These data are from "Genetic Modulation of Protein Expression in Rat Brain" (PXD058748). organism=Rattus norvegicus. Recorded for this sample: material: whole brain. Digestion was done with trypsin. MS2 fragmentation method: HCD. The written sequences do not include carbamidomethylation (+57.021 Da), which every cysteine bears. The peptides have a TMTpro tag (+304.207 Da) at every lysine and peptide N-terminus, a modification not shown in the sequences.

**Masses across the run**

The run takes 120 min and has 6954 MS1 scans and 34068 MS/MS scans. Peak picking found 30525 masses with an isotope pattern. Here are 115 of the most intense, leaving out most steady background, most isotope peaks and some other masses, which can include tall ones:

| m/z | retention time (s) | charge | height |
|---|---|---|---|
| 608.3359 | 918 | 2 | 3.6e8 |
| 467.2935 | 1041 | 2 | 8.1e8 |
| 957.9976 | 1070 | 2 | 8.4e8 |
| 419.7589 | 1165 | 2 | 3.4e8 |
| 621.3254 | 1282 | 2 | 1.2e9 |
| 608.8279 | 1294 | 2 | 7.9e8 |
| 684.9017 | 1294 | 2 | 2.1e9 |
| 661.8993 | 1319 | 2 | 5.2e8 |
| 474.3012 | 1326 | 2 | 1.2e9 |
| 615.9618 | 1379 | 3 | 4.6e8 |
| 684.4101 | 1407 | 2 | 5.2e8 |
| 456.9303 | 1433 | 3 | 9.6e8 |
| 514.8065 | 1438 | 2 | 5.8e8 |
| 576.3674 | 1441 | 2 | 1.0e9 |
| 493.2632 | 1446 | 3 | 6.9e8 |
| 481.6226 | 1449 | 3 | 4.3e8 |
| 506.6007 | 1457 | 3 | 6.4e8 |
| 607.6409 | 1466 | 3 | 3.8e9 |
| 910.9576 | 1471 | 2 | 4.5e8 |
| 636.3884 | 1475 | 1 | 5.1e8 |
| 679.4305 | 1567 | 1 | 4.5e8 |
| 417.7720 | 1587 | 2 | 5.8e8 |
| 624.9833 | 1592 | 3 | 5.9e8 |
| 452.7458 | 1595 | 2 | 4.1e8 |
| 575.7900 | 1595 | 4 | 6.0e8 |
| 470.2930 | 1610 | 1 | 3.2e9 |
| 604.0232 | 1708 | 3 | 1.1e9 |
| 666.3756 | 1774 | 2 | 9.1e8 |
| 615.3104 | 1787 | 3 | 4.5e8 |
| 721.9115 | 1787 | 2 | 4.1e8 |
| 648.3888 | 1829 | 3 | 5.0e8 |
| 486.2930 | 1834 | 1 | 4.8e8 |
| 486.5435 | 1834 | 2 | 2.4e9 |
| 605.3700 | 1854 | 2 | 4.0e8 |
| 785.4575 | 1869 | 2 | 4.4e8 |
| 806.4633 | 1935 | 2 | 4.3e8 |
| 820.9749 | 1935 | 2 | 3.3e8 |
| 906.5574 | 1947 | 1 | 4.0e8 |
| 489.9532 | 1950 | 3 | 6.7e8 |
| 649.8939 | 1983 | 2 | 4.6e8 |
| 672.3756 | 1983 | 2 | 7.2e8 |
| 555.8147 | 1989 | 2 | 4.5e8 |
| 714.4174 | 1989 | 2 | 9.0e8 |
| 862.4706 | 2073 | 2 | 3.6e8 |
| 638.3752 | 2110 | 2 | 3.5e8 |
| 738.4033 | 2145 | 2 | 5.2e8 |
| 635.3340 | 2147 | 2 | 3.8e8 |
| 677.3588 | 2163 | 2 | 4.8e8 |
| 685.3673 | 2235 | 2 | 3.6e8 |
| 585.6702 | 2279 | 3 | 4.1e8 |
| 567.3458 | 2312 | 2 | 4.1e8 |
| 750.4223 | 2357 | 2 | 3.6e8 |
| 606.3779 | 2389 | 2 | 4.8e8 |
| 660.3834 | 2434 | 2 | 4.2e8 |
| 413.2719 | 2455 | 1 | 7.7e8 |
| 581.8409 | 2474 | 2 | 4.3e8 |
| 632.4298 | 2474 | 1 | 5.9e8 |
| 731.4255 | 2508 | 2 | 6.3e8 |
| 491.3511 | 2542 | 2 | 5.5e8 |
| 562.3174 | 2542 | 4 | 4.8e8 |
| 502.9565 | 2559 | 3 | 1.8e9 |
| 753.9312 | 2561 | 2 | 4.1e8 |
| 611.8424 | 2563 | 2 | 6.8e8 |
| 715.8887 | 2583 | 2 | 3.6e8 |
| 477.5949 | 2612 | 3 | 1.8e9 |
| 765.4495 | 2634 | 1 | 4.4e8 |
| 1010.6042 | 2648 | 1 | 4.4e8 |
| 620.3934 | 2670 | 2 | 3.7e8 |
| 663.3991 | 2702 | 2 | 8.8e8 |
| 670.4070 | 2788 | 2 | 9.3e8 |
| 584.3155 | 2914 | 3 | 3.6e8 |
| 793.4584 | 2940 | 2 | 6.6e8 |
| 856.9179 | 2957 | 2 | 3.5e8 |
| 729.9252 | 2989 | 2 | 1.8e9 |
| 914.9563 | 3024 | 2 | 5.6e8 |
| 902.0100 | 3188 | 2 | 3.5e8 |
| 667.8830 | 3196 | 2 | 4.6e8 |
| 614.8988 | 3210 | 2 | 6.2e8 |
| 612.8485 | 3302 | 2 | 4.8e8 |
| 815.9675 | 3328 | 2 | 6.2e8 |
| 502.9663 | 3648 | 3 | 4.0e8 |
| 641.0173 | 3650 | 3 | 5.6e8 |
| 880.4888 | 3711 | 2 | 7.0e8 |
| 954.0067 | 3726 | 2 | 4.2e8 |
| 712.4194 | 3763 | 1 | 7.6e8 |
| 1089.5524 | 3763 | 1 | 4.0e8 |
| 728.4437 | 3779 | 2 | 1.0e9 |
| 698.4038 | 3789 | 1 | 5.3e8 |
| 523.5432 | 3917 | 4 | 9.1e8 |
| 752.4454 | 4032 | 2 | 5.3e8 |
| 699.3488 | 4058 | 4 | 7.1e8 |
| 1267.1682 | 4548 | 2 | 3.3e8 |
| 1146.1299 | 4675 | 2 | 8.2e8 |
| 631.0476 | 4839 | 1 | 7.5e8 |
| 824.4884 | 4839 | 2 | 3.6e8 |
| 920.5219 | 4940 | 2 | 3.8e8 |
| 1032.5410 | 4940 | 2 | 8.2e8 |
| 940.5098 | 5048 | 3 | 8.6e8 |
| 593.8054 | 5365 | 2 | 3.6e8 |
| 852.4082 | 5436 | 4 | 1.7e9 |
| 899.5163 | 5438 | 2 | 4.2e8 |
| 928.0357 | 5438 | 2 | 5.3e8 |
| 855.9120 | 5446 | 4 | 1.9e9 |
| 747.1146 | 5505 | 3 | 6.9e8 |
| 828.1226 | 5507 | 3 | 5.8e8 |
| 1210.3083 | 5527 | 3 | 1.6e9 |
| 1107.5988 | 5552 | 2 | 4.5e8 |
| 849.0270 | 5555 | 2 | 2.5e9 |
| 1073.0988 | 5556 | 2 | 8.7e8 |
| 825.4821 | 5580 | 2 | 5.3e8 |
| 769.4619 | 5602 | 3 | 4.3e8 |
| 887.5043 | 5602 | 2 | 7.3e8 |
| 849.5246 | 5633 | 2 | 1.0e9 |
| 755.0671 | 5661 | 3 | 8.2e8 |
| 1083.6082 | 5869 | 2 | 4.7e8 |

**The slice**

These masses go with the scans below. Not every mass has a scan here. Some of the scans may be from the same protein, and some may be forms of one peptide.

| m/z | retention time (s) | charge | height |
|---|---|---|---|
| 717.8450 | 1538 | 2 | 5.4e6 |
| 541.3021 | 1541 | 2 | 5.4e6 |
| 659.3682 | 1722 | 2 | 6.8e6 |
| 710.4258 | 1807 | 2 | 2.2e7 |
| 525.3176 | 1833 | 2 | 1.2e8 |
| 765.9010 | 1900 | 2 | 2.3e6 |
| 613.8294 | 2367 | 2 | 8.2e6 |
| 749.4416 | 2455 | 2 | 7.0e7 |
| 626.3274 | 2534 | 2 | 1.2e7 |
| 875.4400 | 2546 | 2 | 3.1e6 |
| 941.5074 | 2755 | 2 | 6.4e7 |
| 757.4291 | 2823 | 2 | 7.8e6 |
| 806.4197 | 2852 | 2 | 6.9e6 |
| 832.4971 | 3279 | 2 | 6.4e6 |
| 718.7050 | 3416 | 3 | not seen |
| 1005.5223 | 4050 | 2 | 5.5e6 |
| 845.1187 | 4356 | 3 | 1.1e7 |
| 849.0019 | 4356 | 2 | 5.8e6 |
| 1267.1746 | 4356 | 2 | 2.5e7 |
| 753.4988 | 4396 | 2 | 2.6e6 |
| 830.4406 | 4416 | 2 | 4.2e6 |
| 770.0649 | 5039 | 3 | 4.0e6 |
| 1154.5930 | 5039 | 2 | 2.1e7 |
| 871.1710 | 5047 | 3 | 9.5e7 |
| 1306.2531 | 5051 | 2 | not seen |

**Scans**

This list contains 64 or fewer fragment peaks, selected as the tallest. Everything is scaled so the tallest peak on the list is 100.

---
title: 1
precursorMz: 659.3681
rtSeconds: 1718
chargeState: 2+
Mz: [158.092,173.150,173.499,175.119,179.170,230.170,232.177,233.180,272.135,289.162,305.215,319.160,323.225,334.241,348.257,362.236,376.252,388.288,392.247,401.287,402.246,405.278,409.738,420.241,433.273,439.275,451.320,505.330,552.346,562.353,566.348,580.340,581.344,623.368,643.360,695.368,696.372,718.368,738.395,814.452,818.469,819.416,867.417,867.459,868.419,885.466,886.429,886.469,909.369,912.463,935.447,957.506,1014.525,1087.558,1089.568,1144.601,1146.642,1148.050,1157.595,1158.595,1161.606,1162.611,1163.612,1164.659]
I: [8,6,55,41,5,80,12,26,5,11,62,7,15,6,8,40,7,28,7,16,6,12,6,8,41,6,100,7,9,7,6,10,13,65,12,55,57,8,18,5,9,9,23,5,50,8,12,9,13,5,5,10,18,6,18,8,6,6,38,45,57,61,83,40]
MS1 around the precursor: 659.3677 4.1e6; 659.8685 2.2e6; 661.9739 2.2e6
Assignment: GAFDGDK (almost certain, 99%)
Source protein: Pumilio homolog 1 (Pum1, A6ISP6)
Peak identities:
tag ion 305.215
a1 334.241
b1 362.236
a2 405.278
b2 433.273
y1 451.320
a3 552.346
y2 566.348
b3 580.340
y3 623.368
b4 695.368
y4 738.395
b6 867.417
y5-H2O 867.459
y5 885.466
y5 13C 886.469

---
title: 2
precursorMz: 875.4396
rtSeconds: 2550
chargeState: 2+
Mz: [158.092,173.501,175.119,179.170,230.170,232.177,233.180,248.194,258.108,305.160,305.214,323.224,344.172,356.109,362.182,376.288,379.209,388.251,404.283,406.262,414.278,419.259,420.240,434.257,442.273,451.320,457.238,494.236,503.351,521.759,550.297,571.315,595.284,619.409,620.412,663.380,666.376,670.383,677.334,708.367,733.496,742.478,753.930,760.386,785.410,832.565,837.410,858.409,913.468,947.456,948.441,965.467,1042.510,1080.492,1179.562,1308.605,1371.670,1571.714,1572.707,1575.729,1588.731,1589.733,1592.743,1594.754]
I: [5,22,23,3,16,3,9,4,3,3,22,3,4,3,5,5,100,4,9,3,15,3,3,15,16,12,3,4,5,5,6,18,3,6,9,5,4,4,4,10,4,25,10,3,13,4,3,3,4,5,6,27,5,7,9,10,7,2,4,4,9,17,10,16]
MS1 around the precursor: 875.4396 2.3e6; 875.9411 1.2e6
Assignment: HEVDQELTDGFR (almost certain, 99%)
Source protein: Torsin-1A-interacting protein 1 (Tor1aip1, Q5PQX1)
Peak identities:
y1-NH3 158.092
y1 175.119
int QE 258.108
y2-NH3 305.160
tag ion 305.214
y3-NH3 362.182
y3 379.209
a1 414.278
b1 442.273
y4 494.236
b6++ 521.759
b2 571.315
y5 595.284
b3 670.383
b9-H2O++ 677.334
y6 708.367
b4 785.410
y7 837.410
b5 913.468
y8-H2O 947.456
y8-NH3 948.441
y8 965.467
b6 1042.510
y9 1080.492
y10 1179.562
y11 1308.605
b9 1371.670

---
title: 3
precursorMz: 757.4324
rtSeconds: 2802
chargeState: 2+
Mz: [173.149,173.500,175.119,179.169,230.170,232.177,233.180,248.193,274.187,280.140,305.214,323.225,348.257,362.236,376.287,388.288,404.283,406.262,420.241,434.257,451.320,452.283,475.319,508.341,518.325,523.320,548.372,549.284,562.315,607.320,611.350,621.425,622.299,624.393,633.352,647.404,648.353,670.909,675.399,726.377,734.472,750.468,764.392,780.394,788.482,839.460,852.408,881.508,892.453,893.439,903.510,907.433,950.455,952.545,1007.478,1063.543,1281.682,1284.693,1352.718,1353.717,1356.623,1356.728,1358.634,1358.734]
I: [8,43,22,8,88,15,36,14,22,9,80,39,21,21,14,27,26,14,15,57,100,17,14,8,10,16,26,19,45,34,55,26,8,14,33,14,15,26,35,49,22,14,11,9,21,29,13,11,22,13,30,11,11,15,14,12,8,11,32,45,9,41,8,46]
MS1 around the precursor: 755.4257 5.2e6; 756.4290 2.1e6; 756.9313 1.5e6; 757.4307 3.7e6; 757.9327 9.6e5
Assignment: VNDMEGIK (highly likely, 95%)
Source protein: AarF domain containing kinase 5 (Adck5, G3V9I7)
Peak identities:
tag ion 305.214
a1 376.287
b1 404.283
y1 451.320
b2 518.325
y3 621.425
b3 633.352
y4 750.468
b4 764.392
y5 881.508
b5 893.439
b6 950.455
b7 1063.543
Likely also present: EQLLDCK/2 at m/z 757.43, with b2 562.315, y2 611.350, b3 675.399, y3 726.377, b4 788.482, y4 839.460, b5 903.510, y5 952.545

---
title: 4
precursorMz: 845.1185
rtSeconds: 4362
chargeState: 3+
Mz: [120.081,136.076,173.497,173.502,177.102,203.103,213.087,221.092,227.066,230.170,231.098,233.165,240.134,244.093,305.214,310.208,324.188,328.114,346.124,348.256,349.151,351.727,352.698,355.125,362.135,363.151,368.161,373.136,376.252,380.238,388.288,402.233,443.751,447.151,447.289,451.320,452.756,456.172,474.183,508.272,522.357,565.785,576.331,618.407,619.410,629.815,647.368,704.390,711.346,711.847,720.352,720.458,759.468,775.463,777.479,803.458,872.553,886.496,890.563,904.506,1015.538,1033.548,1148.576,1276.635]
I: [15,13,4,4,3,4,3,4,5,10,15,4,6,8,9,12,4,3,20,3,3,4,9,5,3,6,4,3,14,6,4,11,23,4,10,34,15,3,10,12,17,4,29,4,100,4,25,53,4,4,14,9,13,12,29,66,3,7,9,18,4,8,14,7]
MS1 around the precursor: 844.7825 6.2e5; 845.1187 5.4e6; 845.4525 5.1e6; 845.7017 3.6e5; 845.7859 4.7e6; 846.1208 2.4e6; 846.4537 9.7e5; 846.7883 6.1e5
Assignment: AAEAGVTEDQYGFLGTPAK (almost certain, 99%)
Source protein: Microtubule-associated protein 1B (Map1b, P15205)
Peak identities:
immonium F 120.081
immonium Y 136.076
int TE-CO 203.103
int TE-H2O 213.087
int YG 221.092
int TE 231.098
int DQ 244.093
tag ion 305.214
y3++ 310.208
int TED-H2O 328.114
int TED 346.124
a1 348.256
int QYG 349.151
y4-H2O++ 351.727
int EDQ-H2O 355.125
int YGF 368.161
int EDQ 373.136
b1 376.252
y5-H2O++ 380.238
b2 447.289
y1 451.320
int TEDQ 474.183
y2 522.357
b3 576.331
y3 619.410
b4 647.368
b5 704.390
y4 720.458
y5-H2O 759.468
a6 775.463
y5 777.479
b6 803.458
y6-H2O 872.553
b7-H2O 886.496
y6 890.563
b7 904.506
b8-H2O 1015.538
b8 1033.548
b9 1148.576
b10 1276.635

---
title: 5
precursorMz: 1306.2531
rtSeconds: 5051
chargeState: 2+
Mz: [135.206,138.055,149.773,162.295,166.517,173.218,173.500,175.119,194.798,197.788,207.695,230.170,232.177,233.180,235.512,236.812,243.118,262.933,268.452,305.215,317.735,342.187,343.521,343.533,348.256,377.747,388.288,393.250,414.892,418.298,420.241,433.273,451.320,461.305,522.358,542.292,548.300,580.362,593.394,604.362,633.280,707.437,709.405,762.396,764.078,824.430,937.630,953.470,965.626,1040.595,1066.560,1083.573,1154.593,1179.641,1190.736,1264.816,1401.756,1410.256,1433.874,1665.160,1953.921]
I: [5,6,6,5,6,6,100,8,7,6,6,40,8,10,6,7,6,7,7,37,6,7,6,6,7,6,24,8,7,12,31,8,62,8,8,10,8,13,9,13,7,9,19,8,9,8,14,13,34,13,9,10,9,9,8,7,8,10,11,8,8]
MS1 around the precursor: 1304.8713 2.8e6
Assignment: DIKPQLELIEDEEK (almost certain, 99%)
Source protein: Microtubule-associated protein 1B (Map1b, P15205)
Peak identities:
tag ion 305.215
b1 420.241
y1 451.320
y2 580.362
y3 709.405
y4 824.430
a3 937.630
y5 953.470
b3 965.626
y6 1066.560
y7 1179.641
b5 1190.736

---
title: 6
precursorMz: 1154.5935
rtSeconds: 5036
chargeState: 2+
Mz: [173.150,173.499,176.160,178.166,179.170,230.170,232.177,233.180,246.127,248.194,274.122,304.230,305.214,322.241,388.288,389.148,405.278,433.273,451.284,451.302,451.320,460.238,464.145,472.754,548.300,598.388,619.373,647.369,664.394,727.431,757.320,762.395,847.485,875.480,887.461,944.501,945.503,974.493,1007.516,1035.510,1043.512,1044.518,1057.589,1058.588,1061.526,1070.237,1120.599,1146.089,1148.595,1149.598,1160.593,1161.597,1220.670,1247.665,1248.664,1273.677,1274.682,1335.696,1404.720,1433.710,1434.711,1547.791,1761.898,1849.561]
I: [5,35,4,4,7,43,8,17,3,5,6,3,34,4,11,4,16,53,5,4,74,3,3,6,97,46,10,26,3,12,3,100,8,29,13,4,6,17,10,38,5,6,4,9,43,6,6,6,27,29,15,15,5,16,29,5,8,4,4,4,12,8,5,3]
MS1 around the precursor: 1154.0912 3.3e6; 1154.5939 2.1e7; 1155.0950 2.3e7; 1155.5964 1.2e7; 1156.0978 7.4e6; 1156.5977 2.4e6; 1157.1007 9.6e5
Assignment: QDVDLCLVSSCEFK (almost certain, 99%)
Source protein: Microtubule-associated protein 1B (Map1b, P15205)
Peak identities:
int LC-CO 246.127
int LC 274.122
tag ion 305.214
int DLC 389.148
a1 405.278
b1 433.273
y1 451.320
int SSCE 464.145
b2 548.300
y2 598.388
a3 619.373
b3 647.369
y3 727.431
b4 762.395
a5 847.485
b5 875.480
y4 887.461
y5 974.493
a6 1007.516
b6 1035.510
y6-H2O 1043.512
y6-H2O 13C 1044.518
y6 1061.526
a7 1120.599
precursor-NH3++ 1146.089
b7 1148.595
b7 13C 1149.598
y7 1160.593
y7 13C 1161.597
b8 1247.665
y8 1273.677
y8 13C 1274.682
y9 1433.710

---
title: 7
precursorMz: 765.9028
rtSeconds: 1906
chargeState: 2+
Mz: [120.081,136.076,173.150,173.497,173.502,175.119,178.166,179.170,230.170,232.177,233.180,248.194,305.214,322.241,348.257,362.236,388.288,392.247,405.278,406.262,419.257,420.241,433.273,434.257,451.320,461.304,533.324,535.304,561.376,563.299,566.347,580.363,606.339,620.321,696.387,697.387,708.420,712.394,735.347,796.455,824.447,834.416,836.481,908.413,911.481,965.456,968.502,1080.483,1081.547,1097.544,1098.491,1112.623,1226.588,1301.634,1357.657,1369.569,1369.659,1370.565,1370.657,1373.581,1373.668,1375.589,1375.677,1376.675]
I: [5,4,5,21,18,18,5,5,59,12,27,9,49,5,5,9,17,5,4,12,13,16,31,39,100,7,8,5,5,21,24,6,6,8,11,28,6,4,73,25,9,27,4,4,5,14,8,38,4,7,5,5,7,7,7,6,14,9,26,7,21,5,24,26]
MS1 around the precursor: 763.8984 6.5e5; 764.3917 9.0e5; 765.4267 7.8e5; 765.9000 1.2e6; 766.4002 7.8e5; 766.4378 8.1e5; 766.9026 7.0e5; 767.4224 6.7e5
Assignment: EEGDVMDK (almost certain, 99%)
Source protein: Pumilio homolog 1 (Pum1, A6ISP6)
Peak identities:
tag ion 305.214
a1 406.262
b1 434.257
y1 451.320
a2 535.304
b2 563.299
y2 566.347
b3 620.321
y3 697.387
b4 735.347
y4 796.455
b5 834.416
y5 911.481
b6 965.456
y6 968.502
b7 1080.483
y7 1097.544

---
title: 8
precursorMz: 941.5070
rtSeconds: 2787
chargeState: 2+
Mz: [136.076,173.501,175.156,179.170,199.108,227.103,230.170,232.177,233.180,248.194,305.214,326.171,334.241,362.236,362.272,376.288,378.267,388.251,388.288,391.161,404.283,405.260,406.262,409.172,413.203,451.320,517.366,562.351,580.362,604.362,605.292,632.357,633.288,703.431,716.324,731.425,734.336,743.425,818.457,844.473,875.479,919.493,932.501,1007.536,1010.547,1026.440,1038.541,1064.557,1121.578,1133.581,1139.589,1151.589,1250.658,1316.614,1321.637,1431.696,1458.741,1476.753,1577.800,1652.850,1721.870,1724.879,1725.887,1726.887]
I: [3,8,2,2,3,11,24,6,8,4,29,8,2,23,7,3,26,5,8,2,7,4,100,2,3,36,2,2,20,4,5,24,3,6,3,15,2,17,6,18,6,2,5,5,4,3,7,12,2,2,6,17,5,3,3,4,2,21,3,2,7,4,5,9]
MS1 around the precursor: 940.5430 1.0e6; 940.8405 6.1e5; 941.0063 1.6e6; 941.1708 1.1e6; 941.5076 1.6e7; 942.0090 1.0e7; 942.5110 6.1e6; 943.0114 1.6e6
Assignment: TPEVSGYTYEK (almost certain, 99%)
Source protein: Microtubule-associated protein 1B (Map1b, P15205)
Peak identities:
immonium Y 136.076
int PE-CO 199.108
int PE 227.103
tag ion 305.214
int PEV 326.171
a1 378.267
b1 406.262
int SGYT 409.172
int PEVS 413.203
y1 451.320
y2-H2O 562.351
y2 580.362
a3 604.362
b3 632.357
int PEVSGY 633.288
a4 703.431
b4 731.425
y3 743.425
b5 818.457
y4 844.473
b6 875.479
precursor-H2O++ 932.501
y5 1007.536
a7 1010.547
b7 1038.541
y6 1064.557
b8-H2O 1121.578
y7-H2O 1133.581
b8 1139.589
y7 1151.589
y8 1250.658
b10 1431.696
y10-H2O 1458.741
y10 1476.753

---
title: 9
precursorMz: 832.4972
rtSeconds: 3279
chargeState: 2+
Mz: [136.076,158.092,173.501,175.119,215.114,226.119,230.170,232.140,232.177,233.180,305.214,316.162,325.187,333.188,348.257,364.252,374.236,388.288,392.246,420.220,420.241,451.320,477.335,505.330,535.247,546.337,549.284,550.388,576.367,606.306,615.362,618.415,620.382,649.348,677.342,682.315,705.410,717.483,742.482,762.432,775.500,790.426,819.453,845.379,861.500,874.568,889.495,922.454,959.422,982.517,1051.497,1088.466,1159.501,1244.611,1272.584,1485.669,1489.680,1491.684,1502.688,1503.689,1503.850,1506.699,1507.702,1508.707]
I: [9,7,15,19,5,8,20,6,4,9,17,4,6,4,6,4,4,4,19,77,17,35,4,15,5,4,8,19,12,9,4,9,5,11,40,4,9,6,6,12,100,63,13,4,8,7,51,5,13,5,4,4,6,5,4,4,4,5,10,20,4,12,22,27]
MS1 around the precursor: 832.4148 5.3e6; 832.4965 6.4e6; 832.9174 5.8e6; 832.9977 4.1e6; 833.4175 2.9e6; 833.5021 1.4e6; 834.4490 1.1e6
Assignment: DEGALVPQVK (almost certain, 99%)
Source protein: A-kinase anchor protein 1, mitochondrial (Akap1, O88884)
Peak identities:
int PQ 226.119
tag ion 305.214
int VPQ 325.187
a1 392.246
b1 420.241
y1 451.320
b2 549.284
y2 550.388
b3 606.306
a4 649.348
b4 677.342
a5 762.432
y4 775.500
b5 790.426
a6 861.500
y5 874.568
b6 889.495
Likely also present: SLAENYFDSTGR/2 at m/z 832.41, with y1 175.119, y2 232.140, y3 333.188, y4 420.220, b2 505.330, y5 535.247, b3 576.367, y6 682.315, b4 705.410, b5 819.453, y7 845.379, y8 959.422, b6 982.517, y9 1088.466, y10 1159.501, b8 1244.611, y11 1272.584

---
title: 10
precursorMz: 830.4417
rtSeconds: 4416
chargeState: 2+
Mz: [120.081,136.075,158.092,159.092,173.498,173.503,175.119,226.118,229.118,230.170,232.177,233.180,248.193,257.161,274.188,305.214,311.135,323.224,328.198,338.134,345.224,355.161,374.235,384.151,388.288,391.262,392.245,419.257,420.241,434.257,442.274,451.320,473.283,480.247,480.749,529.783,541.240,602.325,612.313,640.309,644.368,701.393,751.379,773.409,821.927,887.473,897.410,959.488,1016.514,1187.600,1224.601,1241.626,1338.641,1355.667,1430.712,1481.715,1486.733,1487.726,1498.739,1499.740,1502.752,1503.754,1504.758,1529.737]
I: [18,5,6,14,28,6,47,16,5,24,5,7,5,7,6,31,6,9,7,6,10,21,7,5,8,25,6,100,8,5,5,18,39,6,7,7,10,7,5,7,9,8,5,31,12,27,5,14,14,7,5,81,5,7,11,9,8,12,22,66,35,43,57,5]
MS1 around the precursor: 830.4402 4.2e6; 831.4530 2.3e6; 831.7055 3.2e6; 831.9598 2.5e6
Assignment: NPQEWVEQAVR (almost certain, 99%)
Source protein: Torsin-1A-interacting protein 1 (Tor1aip1, Q5PQX1)
Peak identities:
y1-NH3 158.092
immonium W 159.092
y1 175.119
int PQ 226.118
int VE 229.118
y2-NH3 257.161
y2 274.188
tag ion 305.214
y3-NH3 328.198
y3 345.224
int PQE 355.161
a1 391.262
b1 419.257
y4 473.283
int PQEW 541.240
y5 602.325
y10-H2O++ 612.313
int PQEWV 640.309
b3 644.368
y6 701.393
b4 773.409
precursor-NH3++ 821.927
y7 887.473
b5 959.488
y8 1016.514
b7 1187.600
y10-NH3 1224.601
y10 1241.626

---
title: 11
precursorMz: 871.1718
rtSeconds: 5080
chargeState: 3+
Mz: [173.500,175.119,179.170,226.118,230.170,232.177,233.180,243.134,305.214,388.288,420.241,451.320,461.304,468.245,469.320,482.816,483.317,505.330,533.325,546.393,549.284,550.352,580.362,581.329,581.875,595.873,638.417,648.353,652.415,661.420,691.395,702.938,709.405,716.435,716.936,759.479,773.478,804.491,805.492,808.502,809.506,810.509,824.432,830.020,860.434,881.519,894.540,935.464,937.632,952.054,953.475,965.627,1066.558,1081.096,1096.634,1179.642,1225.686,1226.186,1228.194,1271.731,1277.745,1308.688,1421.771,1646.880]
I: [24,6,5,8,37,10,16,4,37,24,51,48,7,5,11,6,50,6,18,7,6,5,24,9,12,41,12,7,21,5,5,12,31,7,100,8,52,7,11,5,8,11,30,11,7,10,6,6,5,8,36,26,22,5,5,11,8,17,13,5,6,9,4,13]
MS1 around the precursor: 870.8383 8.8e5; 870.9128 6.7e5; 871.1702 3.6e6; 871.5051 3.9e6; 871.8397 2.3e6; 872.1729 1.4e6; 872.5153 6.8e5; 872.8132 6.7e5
Same neutral mass as scan 5, in a different charge state and at about the same time. Shared peaks include that scan's b3, y1, y2, y3, y4, y5, y6 and y7.
Assignment: DIKPQLELIEDEEK (almost certain, 99%)
Source protein: Microtubule-associated protein 1B (Map1b, P15205)
Peak identities:
int PQ 226.118
int LE 243.134
tag ion 305.214
b1 420.241
y1 451.320
int PQLE 468.245
b3++ 483.317
a2 505.330
b2 533.325
int IK 546.393
y2 580.362
int PQLEL 581.329
b5++ 595.873
b6++ 652.415
y3-H2O 691.395
y3 709.405
b7++ 716.936
b8++ 773.478
y4 824.432
b9++ 830.020
b10++ 894.540
y5-H2O 935.464
a3 937.632
b11++ 952.054
y5 953.475
b3 965.627
y6 1066.558
b13++ 1081.096
y13++ 1096.634
y7 1179.642
y8 1308.688
y9 1421.771
y11 1646.880

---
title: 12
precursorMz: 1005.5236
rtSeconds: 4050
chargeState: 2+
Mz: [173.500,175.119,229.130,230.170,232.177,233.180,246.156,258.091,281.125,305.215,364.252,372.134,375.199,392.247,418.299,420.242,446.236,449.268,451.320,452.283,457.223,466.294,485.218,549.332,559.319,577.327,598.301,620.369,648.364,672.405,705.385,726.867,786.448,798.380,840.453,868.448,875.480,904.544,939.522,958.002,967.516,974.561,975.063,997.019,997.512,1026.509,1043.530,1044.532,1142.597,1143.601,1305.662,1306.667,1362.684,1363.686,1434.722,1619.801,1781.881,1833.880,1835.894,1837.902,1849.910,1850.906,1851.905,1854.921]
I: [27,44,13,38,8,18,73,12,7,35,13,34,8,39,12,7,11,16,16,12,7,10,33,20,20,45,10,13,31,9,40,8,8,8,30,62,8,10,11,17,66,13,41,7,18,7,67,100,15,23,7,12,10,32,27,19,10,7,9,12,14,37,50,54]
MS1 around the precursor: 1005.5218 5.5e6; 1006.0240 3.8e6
Assignment: SGQAGYVPCNILAEAR (almost certain, 99%)
Source protein: Epidermal growth factor receptor kinase substrate 8-like protein 2 (Eps8l2_predicted, A6HXU8)
Peak identities:
y1 175.119
y2-NH3 229.130
y2 246.156
int PC 258.091
tag ion 305.215
a1 364.252
int PCN 372.134
y3 375.199
b1 392.247
y4 446.236
b2 449.268
int PCNI 485.218
a3 549.332
y5 559.319
b3 577.327
int PCNIL 598.301
a4 620.369
b4 648.364
y6 672.405
b5 705.385
y7 786.448
a6 840.453
b6 868.448
a7 939.522
b7 967.516
precursor-NH3++ 997.019
y9-NH3 1026.509
y9 1043.530
y10 1142.597
y11 1305.662
y12 1362.684

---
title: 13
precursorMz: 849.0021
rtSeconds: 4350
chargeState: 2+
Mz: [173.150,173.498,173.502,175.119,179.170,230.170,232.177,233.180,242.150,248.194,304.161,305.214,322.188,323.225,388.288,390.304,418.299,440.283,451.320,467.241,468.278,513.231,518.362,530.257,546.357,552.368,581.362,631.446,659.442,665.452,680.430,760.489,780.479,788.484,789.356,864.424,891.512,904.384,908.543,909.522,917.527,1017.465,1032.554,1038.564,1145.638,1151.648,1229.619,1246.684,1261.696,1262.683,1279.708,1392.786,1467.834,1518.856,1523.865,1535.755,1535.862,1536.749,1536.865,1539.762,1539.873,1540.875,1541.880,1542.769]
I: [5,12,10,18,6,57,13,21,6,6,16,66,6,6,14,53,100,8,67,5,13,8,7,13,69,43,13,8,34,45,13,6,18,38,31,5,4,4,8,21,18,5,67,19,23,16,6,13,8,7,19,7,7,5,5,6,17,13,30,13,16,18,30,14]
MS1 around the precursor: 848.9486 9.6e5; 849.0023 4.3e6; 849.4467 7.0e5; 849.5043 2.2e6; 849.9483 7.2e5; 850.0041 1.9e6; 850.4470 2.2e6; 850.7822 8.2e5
Assignment: IQLEEDLTK (almost certain, 99%)
Source protein: RCG34143 (Krt222, A6HIX3)
Peak identities:
int QL 242.150
tag ion 305.214
a1 390.304
b1 418.299
y1 451.320
a2 518.362
b2 546.357
y2 552.368
a3 631.446
b3 659.442
y3 665.452
a4 760.489
y4 780.479
b4 788.484
y5-H2O 891.512
y5 909.522
b5 917.527
b6 1032.554
y6 1038.564
b7 1145.638
y7 1151.648
b8 1246.684
y8-H2O 1261.696
y8-NH3 1262.683
y8 1279.708

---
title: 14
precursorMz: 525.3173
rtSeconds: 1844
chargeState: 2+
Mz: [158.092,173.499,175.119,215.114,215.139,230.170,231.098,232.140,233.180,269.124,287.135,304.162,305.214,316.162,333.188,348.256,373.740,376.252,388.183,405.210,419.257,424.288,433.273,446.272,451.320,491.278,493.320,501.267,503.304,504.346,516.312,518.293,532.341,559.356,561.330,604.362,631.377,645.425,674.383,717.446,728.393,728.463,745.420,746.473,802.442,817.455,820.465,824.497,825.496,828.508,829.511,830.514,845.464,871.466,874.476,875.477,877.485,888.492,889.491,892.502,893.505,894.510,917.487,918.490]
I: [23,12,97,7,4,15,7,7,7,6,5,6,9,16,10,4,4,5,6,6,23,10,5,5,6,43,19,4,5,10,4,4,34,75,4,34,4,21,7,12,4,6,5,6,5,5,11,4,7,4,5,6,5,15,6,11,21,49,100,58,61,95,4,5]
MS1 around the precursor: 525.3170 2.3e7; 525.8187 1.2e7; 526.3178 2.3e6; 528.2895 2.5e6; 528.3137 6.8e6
Assignment: ADIITGR (almost certain, 99%)
Source protein: Band 4.1-like protein 1 (Epb41l1, Q9WTP0)
Peak identities:
y1-NH3 158.092
y1 175.119
y2-NH3 215.114
y2 232.140
tag ion 305.214
y3-NH3 316.162
y3 333.188
a1 348.256
b1 376.252
y4 446.272
b2 491.278
precursor-H2O++ 516.312
y5 559.356
b3 604.362
y6 674.383
b4 717.446

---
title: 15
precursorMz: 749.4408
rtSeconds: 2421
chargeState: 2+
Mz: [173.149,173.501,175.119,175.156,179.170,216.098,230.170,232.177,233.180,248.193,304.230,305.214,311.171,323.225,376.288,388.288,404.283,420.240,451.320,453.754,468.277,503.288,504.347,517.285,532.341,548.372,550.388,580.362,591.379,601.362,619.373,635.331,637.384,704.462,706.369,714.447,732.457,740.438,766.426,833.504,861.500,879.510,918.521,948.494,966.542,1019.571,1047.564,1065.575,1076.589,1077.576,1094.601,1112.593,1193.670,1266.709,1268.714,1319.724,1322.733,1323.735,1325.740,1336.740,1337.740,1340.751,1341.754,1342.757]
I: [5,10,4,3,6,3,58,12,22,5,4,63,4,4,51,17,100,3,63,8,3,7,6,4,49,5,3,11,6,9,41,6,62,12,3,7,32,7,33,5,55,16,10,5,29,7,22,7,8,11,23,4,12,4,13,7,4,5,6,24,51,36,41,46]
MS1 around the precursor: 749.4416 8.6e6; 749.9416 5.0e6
Assignment: VQSLEGEK (almost certain, 99%)
Source protein: Microtubule-associated protein 1B (Map1b, P15205)
Peak identities:
int QS 216.098
tag ion 305.214
a1 376.288
b1 404.283
y1 451.320
a2 504.347
b2 532.341
y2 580.362
a3 591.379
b3-H2O 601.362
b3 619.373
y3 637.384
a4 704.462
b4-H2O 714.447
b4 732.457
precursor-H2O++ 740.438
y4 766.426
a5 833.504
b5 861.500
y5 879.510
b6 918.521
y6 966.542
a7 1019.571
b7 1047.564
y7-H2O 1076.589
y7-NH3 1077.576
y7 1094.601

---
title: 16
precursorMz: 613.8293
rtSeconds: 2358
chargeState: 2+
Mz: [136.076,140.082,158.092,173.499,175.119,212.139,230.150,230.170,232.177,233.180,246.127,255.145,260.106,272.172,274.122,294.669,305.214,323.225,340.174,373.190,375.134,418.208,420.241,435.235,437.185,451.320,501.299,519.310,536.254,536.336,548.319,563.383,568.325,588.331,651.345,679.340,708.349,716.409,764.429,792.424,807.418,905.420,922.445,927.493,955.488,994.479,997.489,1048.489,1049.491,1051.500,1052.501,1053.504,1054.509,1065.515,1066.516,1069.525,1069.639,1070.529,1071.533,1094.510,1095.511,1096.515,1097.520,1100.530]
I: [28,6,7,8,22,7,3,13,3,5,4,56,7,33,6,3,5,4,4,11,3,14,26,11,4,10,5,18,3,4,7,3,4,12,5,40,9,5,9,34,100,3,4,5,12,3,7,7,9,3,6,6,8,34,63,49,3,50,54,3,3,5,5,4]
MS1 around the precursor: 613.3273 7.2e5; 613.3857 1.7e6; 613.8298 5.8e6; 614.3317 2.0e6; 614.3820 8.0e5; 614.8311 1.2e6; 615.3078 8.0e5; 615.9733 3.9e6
Assignment: DVCLYPR (almost certain, 99%)
Source protein: Asparagine--tRNA ligase, cytoplasmic (Nars1, F1LPV0)
Peak identities:
immonium Y 136.076
y1-NH3 158.092
y1 175.119
int CL-CO 246.127
y2-NH3 255.145
int VC 260.106
y2 272.172
int CL 274.122
tag ion 305.214
int VCL 373.190
y3-NH3 418.208
b1 420.241
y3 435.235
int CLY 437.185
b2-H2O 501.299
b2 519.310
int VCLY 536.254
y4 548.319
a3 651.345
b3 679.340
y5 708.349
a4 764.429
b4 792.424
y6 807.418
a5 927.493
b5 955.488

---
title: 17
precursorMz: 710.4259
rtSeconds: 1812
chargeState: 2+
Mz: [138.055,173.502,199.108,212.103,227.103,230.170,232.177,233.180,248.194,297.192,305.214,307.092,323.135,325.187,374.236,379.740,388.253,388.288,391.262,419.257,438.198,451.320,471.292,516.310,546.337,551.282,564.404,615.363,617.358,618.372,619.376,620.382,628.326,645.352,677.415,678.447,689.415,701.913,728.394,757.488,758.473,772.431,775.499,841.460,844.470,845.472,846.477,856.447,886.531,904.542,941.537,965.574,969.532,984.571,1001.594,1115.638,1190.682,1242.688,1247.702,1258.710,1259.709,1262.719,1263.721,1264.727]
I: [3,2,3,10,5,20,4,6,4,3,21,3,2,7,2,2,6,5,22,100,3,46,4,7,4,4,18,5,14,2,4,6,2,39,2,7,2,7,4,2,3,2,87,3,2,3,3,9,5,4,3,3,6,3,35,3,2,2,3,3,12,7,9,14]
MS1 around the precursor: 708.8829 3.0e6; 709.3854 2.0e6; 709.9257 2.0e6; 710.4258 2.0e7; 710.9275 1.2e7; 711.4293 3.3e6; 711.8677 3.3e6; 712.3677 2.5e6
Assignment: NPEPNIK (almost certain, 99%)
Source protein: Microtubule-associated protein 1B (Map1b, P15205)
Peak identities:
int PE-CO 199.108
int PN 212.103
int PE 227.103
tag ion 305.214
int PNI 325.187
y4-NH3++ 379.740
y4++ 388.253
a1 391.262
b1 419.257
int PEPN 438.198
y1 451.320
b2 516.310
int PEPNI 551.282
y2 564.404
a3 617.358
b3-NH3 628.326
b3 645.352
y3 678.447
precursor-NH3++ 701.913
y4-H2O 757.488
y4-NH3 758.473
y4 775.499
b5 856.447
y5-H2O 886.531
y5 904.542
a6 941.537
b6 969.532
y6-NH3 984.571
y6 1001.594

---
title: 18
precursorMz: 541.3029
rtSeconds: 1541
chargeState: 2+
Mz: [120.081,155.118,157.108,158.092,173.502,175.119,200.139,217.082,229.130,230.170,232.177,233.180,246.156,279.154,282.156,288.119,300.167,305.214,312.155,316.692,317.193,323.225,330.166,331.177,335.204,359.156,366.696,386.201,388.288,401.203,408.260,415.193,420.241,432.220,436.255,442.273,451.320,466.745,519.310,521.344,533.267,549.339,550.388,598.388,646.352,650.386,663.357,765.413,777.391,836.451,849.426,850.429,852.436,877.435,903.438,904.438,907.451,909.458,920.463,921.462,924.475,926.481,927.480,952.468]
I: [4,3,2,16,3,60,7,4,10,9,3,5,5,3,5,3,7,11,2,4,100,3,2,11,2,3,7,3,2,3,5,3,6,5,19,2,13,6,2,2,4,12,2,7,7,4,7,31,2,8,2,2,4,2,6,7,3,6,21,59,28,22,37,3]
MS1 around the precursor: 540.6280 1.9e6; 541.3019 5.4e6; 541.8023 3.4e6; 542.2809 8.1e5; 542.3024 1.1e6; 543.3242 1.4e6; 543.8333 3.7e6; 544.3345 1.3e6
Assignment: MITDAAR (almost certain, 99%)
Source protein: Microtubule-associated protein 1B (Map1b, P15205)
Peak identities:
y1-H2O 157.108
y1-NH3 158.092
y1 175.119
int TD 217.082
y2-NH3 229.130
y2 246.156
int TDA 288.119
y3-NH3 300.167
tag ion 305.214
int ITD-H2O 312.155
y3 317.193
int ITD 330.166
int TDAA 359.156
int ITDA 401.203
a1 408.260
y4-NH3 415.193
y4 432.220
b1 436.255
a2 521.344
y5 533.267
b2 549.339
y6 646.352
b3 650.386
b4 765.413
b5 836.451

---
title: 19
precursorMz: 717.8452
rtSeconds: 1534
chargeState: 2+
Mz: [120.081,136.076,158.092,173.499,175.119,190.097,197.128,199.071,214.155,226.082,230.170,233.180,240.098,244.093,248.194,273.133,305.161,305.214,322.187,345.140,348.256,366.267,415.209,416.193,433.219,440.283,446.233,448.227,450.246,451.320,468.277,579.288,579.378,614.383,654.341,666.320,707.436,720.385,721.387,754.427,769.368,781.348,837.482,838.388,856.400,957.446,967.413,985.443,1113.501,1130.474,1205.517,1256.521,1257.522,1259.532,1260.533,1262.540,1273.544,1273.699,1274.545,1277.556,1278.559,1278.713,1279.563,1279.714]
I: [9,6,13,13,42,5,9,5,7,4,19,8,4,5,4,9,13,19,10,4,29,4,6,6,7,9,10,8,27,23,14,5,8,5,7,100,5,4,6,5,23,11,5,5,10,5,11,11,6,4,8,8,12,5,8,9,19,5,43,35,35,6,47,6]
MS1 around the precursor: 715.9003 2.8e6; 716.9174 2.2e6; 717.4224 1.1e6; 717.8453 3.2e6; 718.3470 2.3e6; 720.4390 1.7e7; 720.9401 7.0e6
Assignment: YGEDSEQFR (almost certain, 99%)
Source protein: Renin receptor (Atp6ap2, Q6AXS4)
Peak identities:
immonium F 120.081
immonium Y 136.076
y1-NH3 158.092
y1 175.119
y2-NH3 305.161
tag ion 305.214
y2 322.187
int SEQ 345.140
y3-NH3 433.219
a1 440.283
y3 450.246
b1 468.277
y4 579.288
b3 654.341
y5 666.320
b4 769.368
y6 781.348
b5-H2O 838.388
b5 856.400
a6 957.446
y8 967.413
b6 985.443
b7 1113.501

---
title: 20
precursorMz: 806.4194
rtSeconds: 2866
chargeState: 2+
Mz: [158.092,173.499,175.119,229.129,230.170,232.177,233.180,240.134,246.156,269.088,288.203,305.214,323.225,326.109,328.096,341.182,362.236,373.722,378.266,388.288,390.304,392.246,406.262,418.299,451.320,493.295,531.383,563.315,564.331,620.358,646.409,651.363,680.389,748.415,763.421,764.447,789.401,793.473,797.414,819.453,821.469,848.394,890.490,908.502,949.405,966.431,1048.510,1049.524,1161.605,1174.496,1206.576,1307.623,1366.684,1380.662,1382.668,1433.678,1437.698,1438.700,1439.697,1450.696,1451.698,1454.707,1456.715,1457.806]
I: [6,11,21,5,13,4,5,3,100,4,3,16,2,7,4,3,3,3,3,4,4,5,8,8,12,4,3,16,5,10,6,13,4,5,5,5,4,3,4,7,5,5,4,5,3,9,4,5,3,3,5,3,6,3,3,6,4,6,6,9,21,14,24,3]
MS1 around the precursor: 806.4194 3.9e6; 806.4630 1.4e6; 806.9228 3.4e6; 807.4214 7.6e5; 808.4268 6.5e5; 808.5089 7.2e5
Assignment: LLDQCDLSTSR (almost certain, 98%)
Source protein: Potassium channel tetramerization domain containing 3 (Kctd3, D3ZNX0)
Peak identities:
y1-NH3 158.092
y1 175.119
tag ion 305.214
a1 390.304
b1 418.299
b2 531.383
y5 563.315
b3 646.409
precursor-H2O++ 797.414
y8-NH3 949.405
y8 966.431
b6 1049.524
Likely also present: SLDQAINDK/2 at m/z 806.46, with y1 451.320, b3 620.358, y3 680.389, b4 748.415, y4 793.473, b5 819.453, b8 1161.605

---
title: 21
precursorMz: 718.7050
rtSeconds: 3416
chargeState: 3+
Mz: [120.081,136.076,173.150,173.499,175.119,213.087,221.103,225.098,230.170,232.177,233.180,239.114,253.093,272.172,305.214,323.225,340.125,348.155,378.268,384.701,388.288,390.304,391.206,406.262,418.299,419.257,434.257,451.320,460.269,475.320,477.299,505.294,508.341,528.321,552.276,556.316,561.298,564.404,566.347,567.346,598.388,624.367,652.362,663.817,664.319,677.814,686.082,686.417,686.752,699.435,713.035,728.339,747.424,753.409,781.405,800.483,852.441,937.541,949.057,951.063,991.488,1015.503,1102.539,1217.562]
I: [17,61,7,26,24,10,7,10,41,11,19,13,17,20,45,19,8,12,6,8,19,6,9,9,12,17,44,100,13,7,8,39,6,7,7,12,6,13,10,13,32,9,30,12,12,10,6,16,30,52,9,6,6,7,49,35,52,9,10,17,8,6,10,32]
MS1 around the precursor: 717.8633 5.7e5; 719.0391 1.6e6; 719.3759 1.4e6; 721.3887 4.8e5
Assignment: EAFEAYSDHTTFK (almost certain, 99%)
Source protein: Plexin-B2 (Plxnb2, A6K7K6)
Peak identities:
immonium F 120.081
immonium Y 136.076
int HT-H2O 221.103
int DH-CO 225.098
int HT 239.114
int DH 253.093
tag ion 305.214
int SDH 340.125
int AFE 348.155
a1 406.262
b1 434.257
y1 451.320
y5-H2O++ 460.269
a2 477.299
b2 505.294
y7-H2O++ 561.298
y2 598.388
a3 624.367
b3 652.362
b9++ 677.814
y3 699.435
precursor-NH3+++ 713.035
b10++ 728.339
a4 753.409
b4 781.405
y4 800.483
b5 852.441
y5 937.541
b6 1015.503
b7 1102.539
b8 1217.562

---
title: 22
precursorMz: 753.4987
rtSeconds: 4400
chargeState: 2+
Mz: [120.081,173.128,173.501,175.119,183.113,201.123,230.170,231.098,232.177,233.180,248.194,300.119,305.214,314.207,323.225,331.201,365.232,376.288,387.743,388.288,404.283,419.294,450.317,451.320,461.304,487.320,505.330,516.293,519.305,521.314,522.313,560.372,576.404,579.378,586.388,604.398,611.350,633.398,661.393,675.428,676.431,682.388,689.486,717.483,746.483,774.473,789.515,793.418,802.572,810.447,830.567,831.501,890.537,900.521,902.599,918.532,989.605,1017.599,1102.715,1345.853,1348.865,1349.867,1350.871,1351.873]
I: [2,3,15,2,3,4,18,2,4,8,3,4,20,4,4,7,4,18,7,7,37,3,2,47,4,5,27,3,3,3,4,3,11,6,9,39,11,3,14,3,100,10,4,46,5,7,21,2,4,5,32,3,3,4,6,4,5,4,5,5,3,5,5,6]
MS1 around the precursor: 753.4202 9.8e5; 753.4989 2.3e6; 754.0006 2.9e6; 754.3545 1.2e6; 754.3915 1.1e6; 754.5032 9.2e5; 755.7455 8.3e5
Assignment: VTVILPQK (almost certain, 99%)
Source protein: Reelin (Reln, P58751)
Peak identities:
int TV-CO 173.128
int TV-H2O 183.113
int TV 201.123
tag ion 305.214
int TVI 314.207
a1 376.288
b1 404.283
y1 451.320
b2-H2O 487.320
b2 505.330
a3 576.404
y2 579.378
b3-H2O 586.388
b3 604.398
y3 676.431
a4 689.486
b4 717.483
y4 789.515
a5 802.572
b5 830.567
y5 902.599
y7 1102.715

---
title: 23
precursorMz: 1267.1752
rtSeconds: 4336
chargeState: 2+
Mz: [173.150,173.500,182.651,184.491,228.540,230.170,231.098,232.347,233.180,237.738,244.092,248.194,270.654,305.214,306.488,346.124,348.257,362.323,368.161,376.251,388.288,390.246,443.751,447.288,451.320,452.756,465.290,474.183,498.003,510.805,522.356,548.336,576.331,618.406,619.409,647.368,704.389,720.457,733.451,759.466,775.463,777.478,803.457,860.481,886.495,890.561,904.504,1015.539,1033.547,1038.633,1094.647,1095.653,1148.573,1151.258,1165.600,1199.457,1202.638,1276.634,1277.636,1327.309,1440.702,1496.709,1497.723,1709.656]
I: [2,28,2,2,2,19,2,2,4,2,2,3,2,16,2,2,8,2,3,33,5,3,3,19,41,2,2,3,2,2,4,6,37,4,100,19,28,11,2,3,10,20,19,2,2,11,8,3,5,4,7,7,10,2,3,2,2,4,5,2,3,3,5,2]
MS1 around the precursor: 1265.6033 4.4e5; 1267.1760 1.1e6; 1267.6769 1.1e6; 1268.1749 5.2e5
The same neutral mass as scan 4, at another charge and at about the same time. Shared peaks include scan 4's b9, b10, y1, y2, y3, y4, y5 and y6.
Assignment: AAEAGVTEDQYGFLGTPAK (almost certain, 99%)
Source protein: Microtubule-associated protein 1B (Map1b, P15205)
Peak identities:
int TE 231.098
int DQ 244.092
tag ion 305.214
int TED 346.124
a1 348.257
int YGF 368.161
b1 376.251
b2 447.288
y1 451.320
int TEDQ 474.183
y2 522.356
a3 548.336
b3 576.331
y3 619.409
b4 647.368
b5 704.389
y4 720.457
y5-H2O 759.466
a6 775.463
y5 777.478
b6 803.457
b7-H2O 886.495
y6 890.561
b7 904.504
b8-H2O 1015.539
b8 1033.547
y8 1094.647
y8 13C 1095.653
b9 1148.573
b10 1276.634
b10 13C 1277.636
b12 1496.709
b12 13C 1497.723

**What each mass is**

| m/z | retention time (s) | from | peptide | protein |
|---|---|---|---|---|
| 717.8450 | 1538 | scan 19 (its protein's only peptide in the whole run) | YGEDSEQFR | Atp6ap2 (rests on one peptide) |
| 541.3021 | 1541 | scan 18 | MITDAAR | Map1b |
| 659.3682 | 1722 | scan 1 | GAFDGDK | Pum1 |
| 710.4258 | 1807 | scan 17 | NPEPNIK | Map1b |
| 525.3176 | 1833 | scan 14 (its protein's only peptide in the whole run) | ADIITGR | Epb41l1 (rests on one peptide) |
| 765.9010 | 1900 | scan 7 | EEGDVMDK | Pum1 |
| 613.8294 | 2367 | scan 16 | DVCLYPR | Nars1 |
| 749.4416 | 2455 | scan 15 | VQSLEGEK | Map1b |
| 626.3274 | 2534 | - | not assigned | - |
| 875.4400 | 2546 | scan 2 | HEVDQELTDGFR | Tor1aip1 |
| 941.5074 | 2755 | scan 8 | TPEVSGYTYEK | Map1b |
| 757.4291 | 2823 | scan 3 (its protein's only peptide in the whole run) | VNDMEGIK | Adck5 (rests on one peptide) |
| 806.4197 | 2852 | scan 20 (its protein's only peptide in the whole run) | LLDQCDLSTSR | Kctd3 (rests on one peptide) |
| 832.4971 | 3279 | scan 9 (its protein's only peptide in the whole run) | DEGALVPQVK | Akap1 (rests on one peptide) |
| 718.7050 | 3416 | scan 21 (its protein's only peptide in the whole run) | EAFEAYSDHTTFK | Plxnb2 (rests on one peptide) |
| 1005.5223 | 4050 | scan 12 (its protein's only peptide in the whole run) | SGQAGYVPCNILAEAR | Epidermal growth factor receptor kinase substrate 8-like protein 2 (A6HXU8) (rests on one peptide) |
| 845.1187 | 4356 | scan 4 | AAEAGVTEDQYGFLGTPAK | Map1b |
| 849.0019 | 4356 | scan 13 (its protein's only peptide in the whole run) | IQLEEDLTK | Krt222 (rests on one peptide) |
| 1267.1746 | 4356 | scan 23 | AAEAGVTEDQYGFLGTPAK | Map1b |
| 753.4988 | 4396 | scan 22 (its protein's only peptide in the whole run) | VTVILPQK | Reln (rests on one peptide) |
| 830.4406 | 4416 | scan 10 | NPQEWVEQAVR | Tor1aip1 |
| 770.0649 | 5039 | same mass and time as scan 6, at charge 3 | QDVDLCLVSSCEFK | Map1b |
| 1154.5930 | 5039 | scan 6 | QDVDLCLVSSCEFK | Map1b |
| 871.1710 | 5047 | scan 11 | DIKPQLELIEDEEK | Map1b |
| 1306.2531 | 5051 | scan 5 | DIKPQLELIEDEEK | Map1b |

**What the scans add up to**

- Scans 1 and 7: 2 peptides of Pumilio homolog 1 (Pum1, A6ISP6). These scans cover residues 259-265 and 271-278 of its 1189 residues.
- Scans 2 and 10: 2 peptides of Torsin-1A-interacting protein 1 (Tor1aip1, Q5PQX1). These scans cover residues 287-297 and 459-470 of its 583 residues.
- Scans 4, 5, 6, 8, 11, 15, 17, 18 and 23: 7 peptides of Microtubule-associated protein 1B (Map1b, P15205). These scans cover residues 127-133, 367-373, 846-859, 1046-1064, 1763-1770, 1959-1969 and 2071-2084 of its 2461 residues.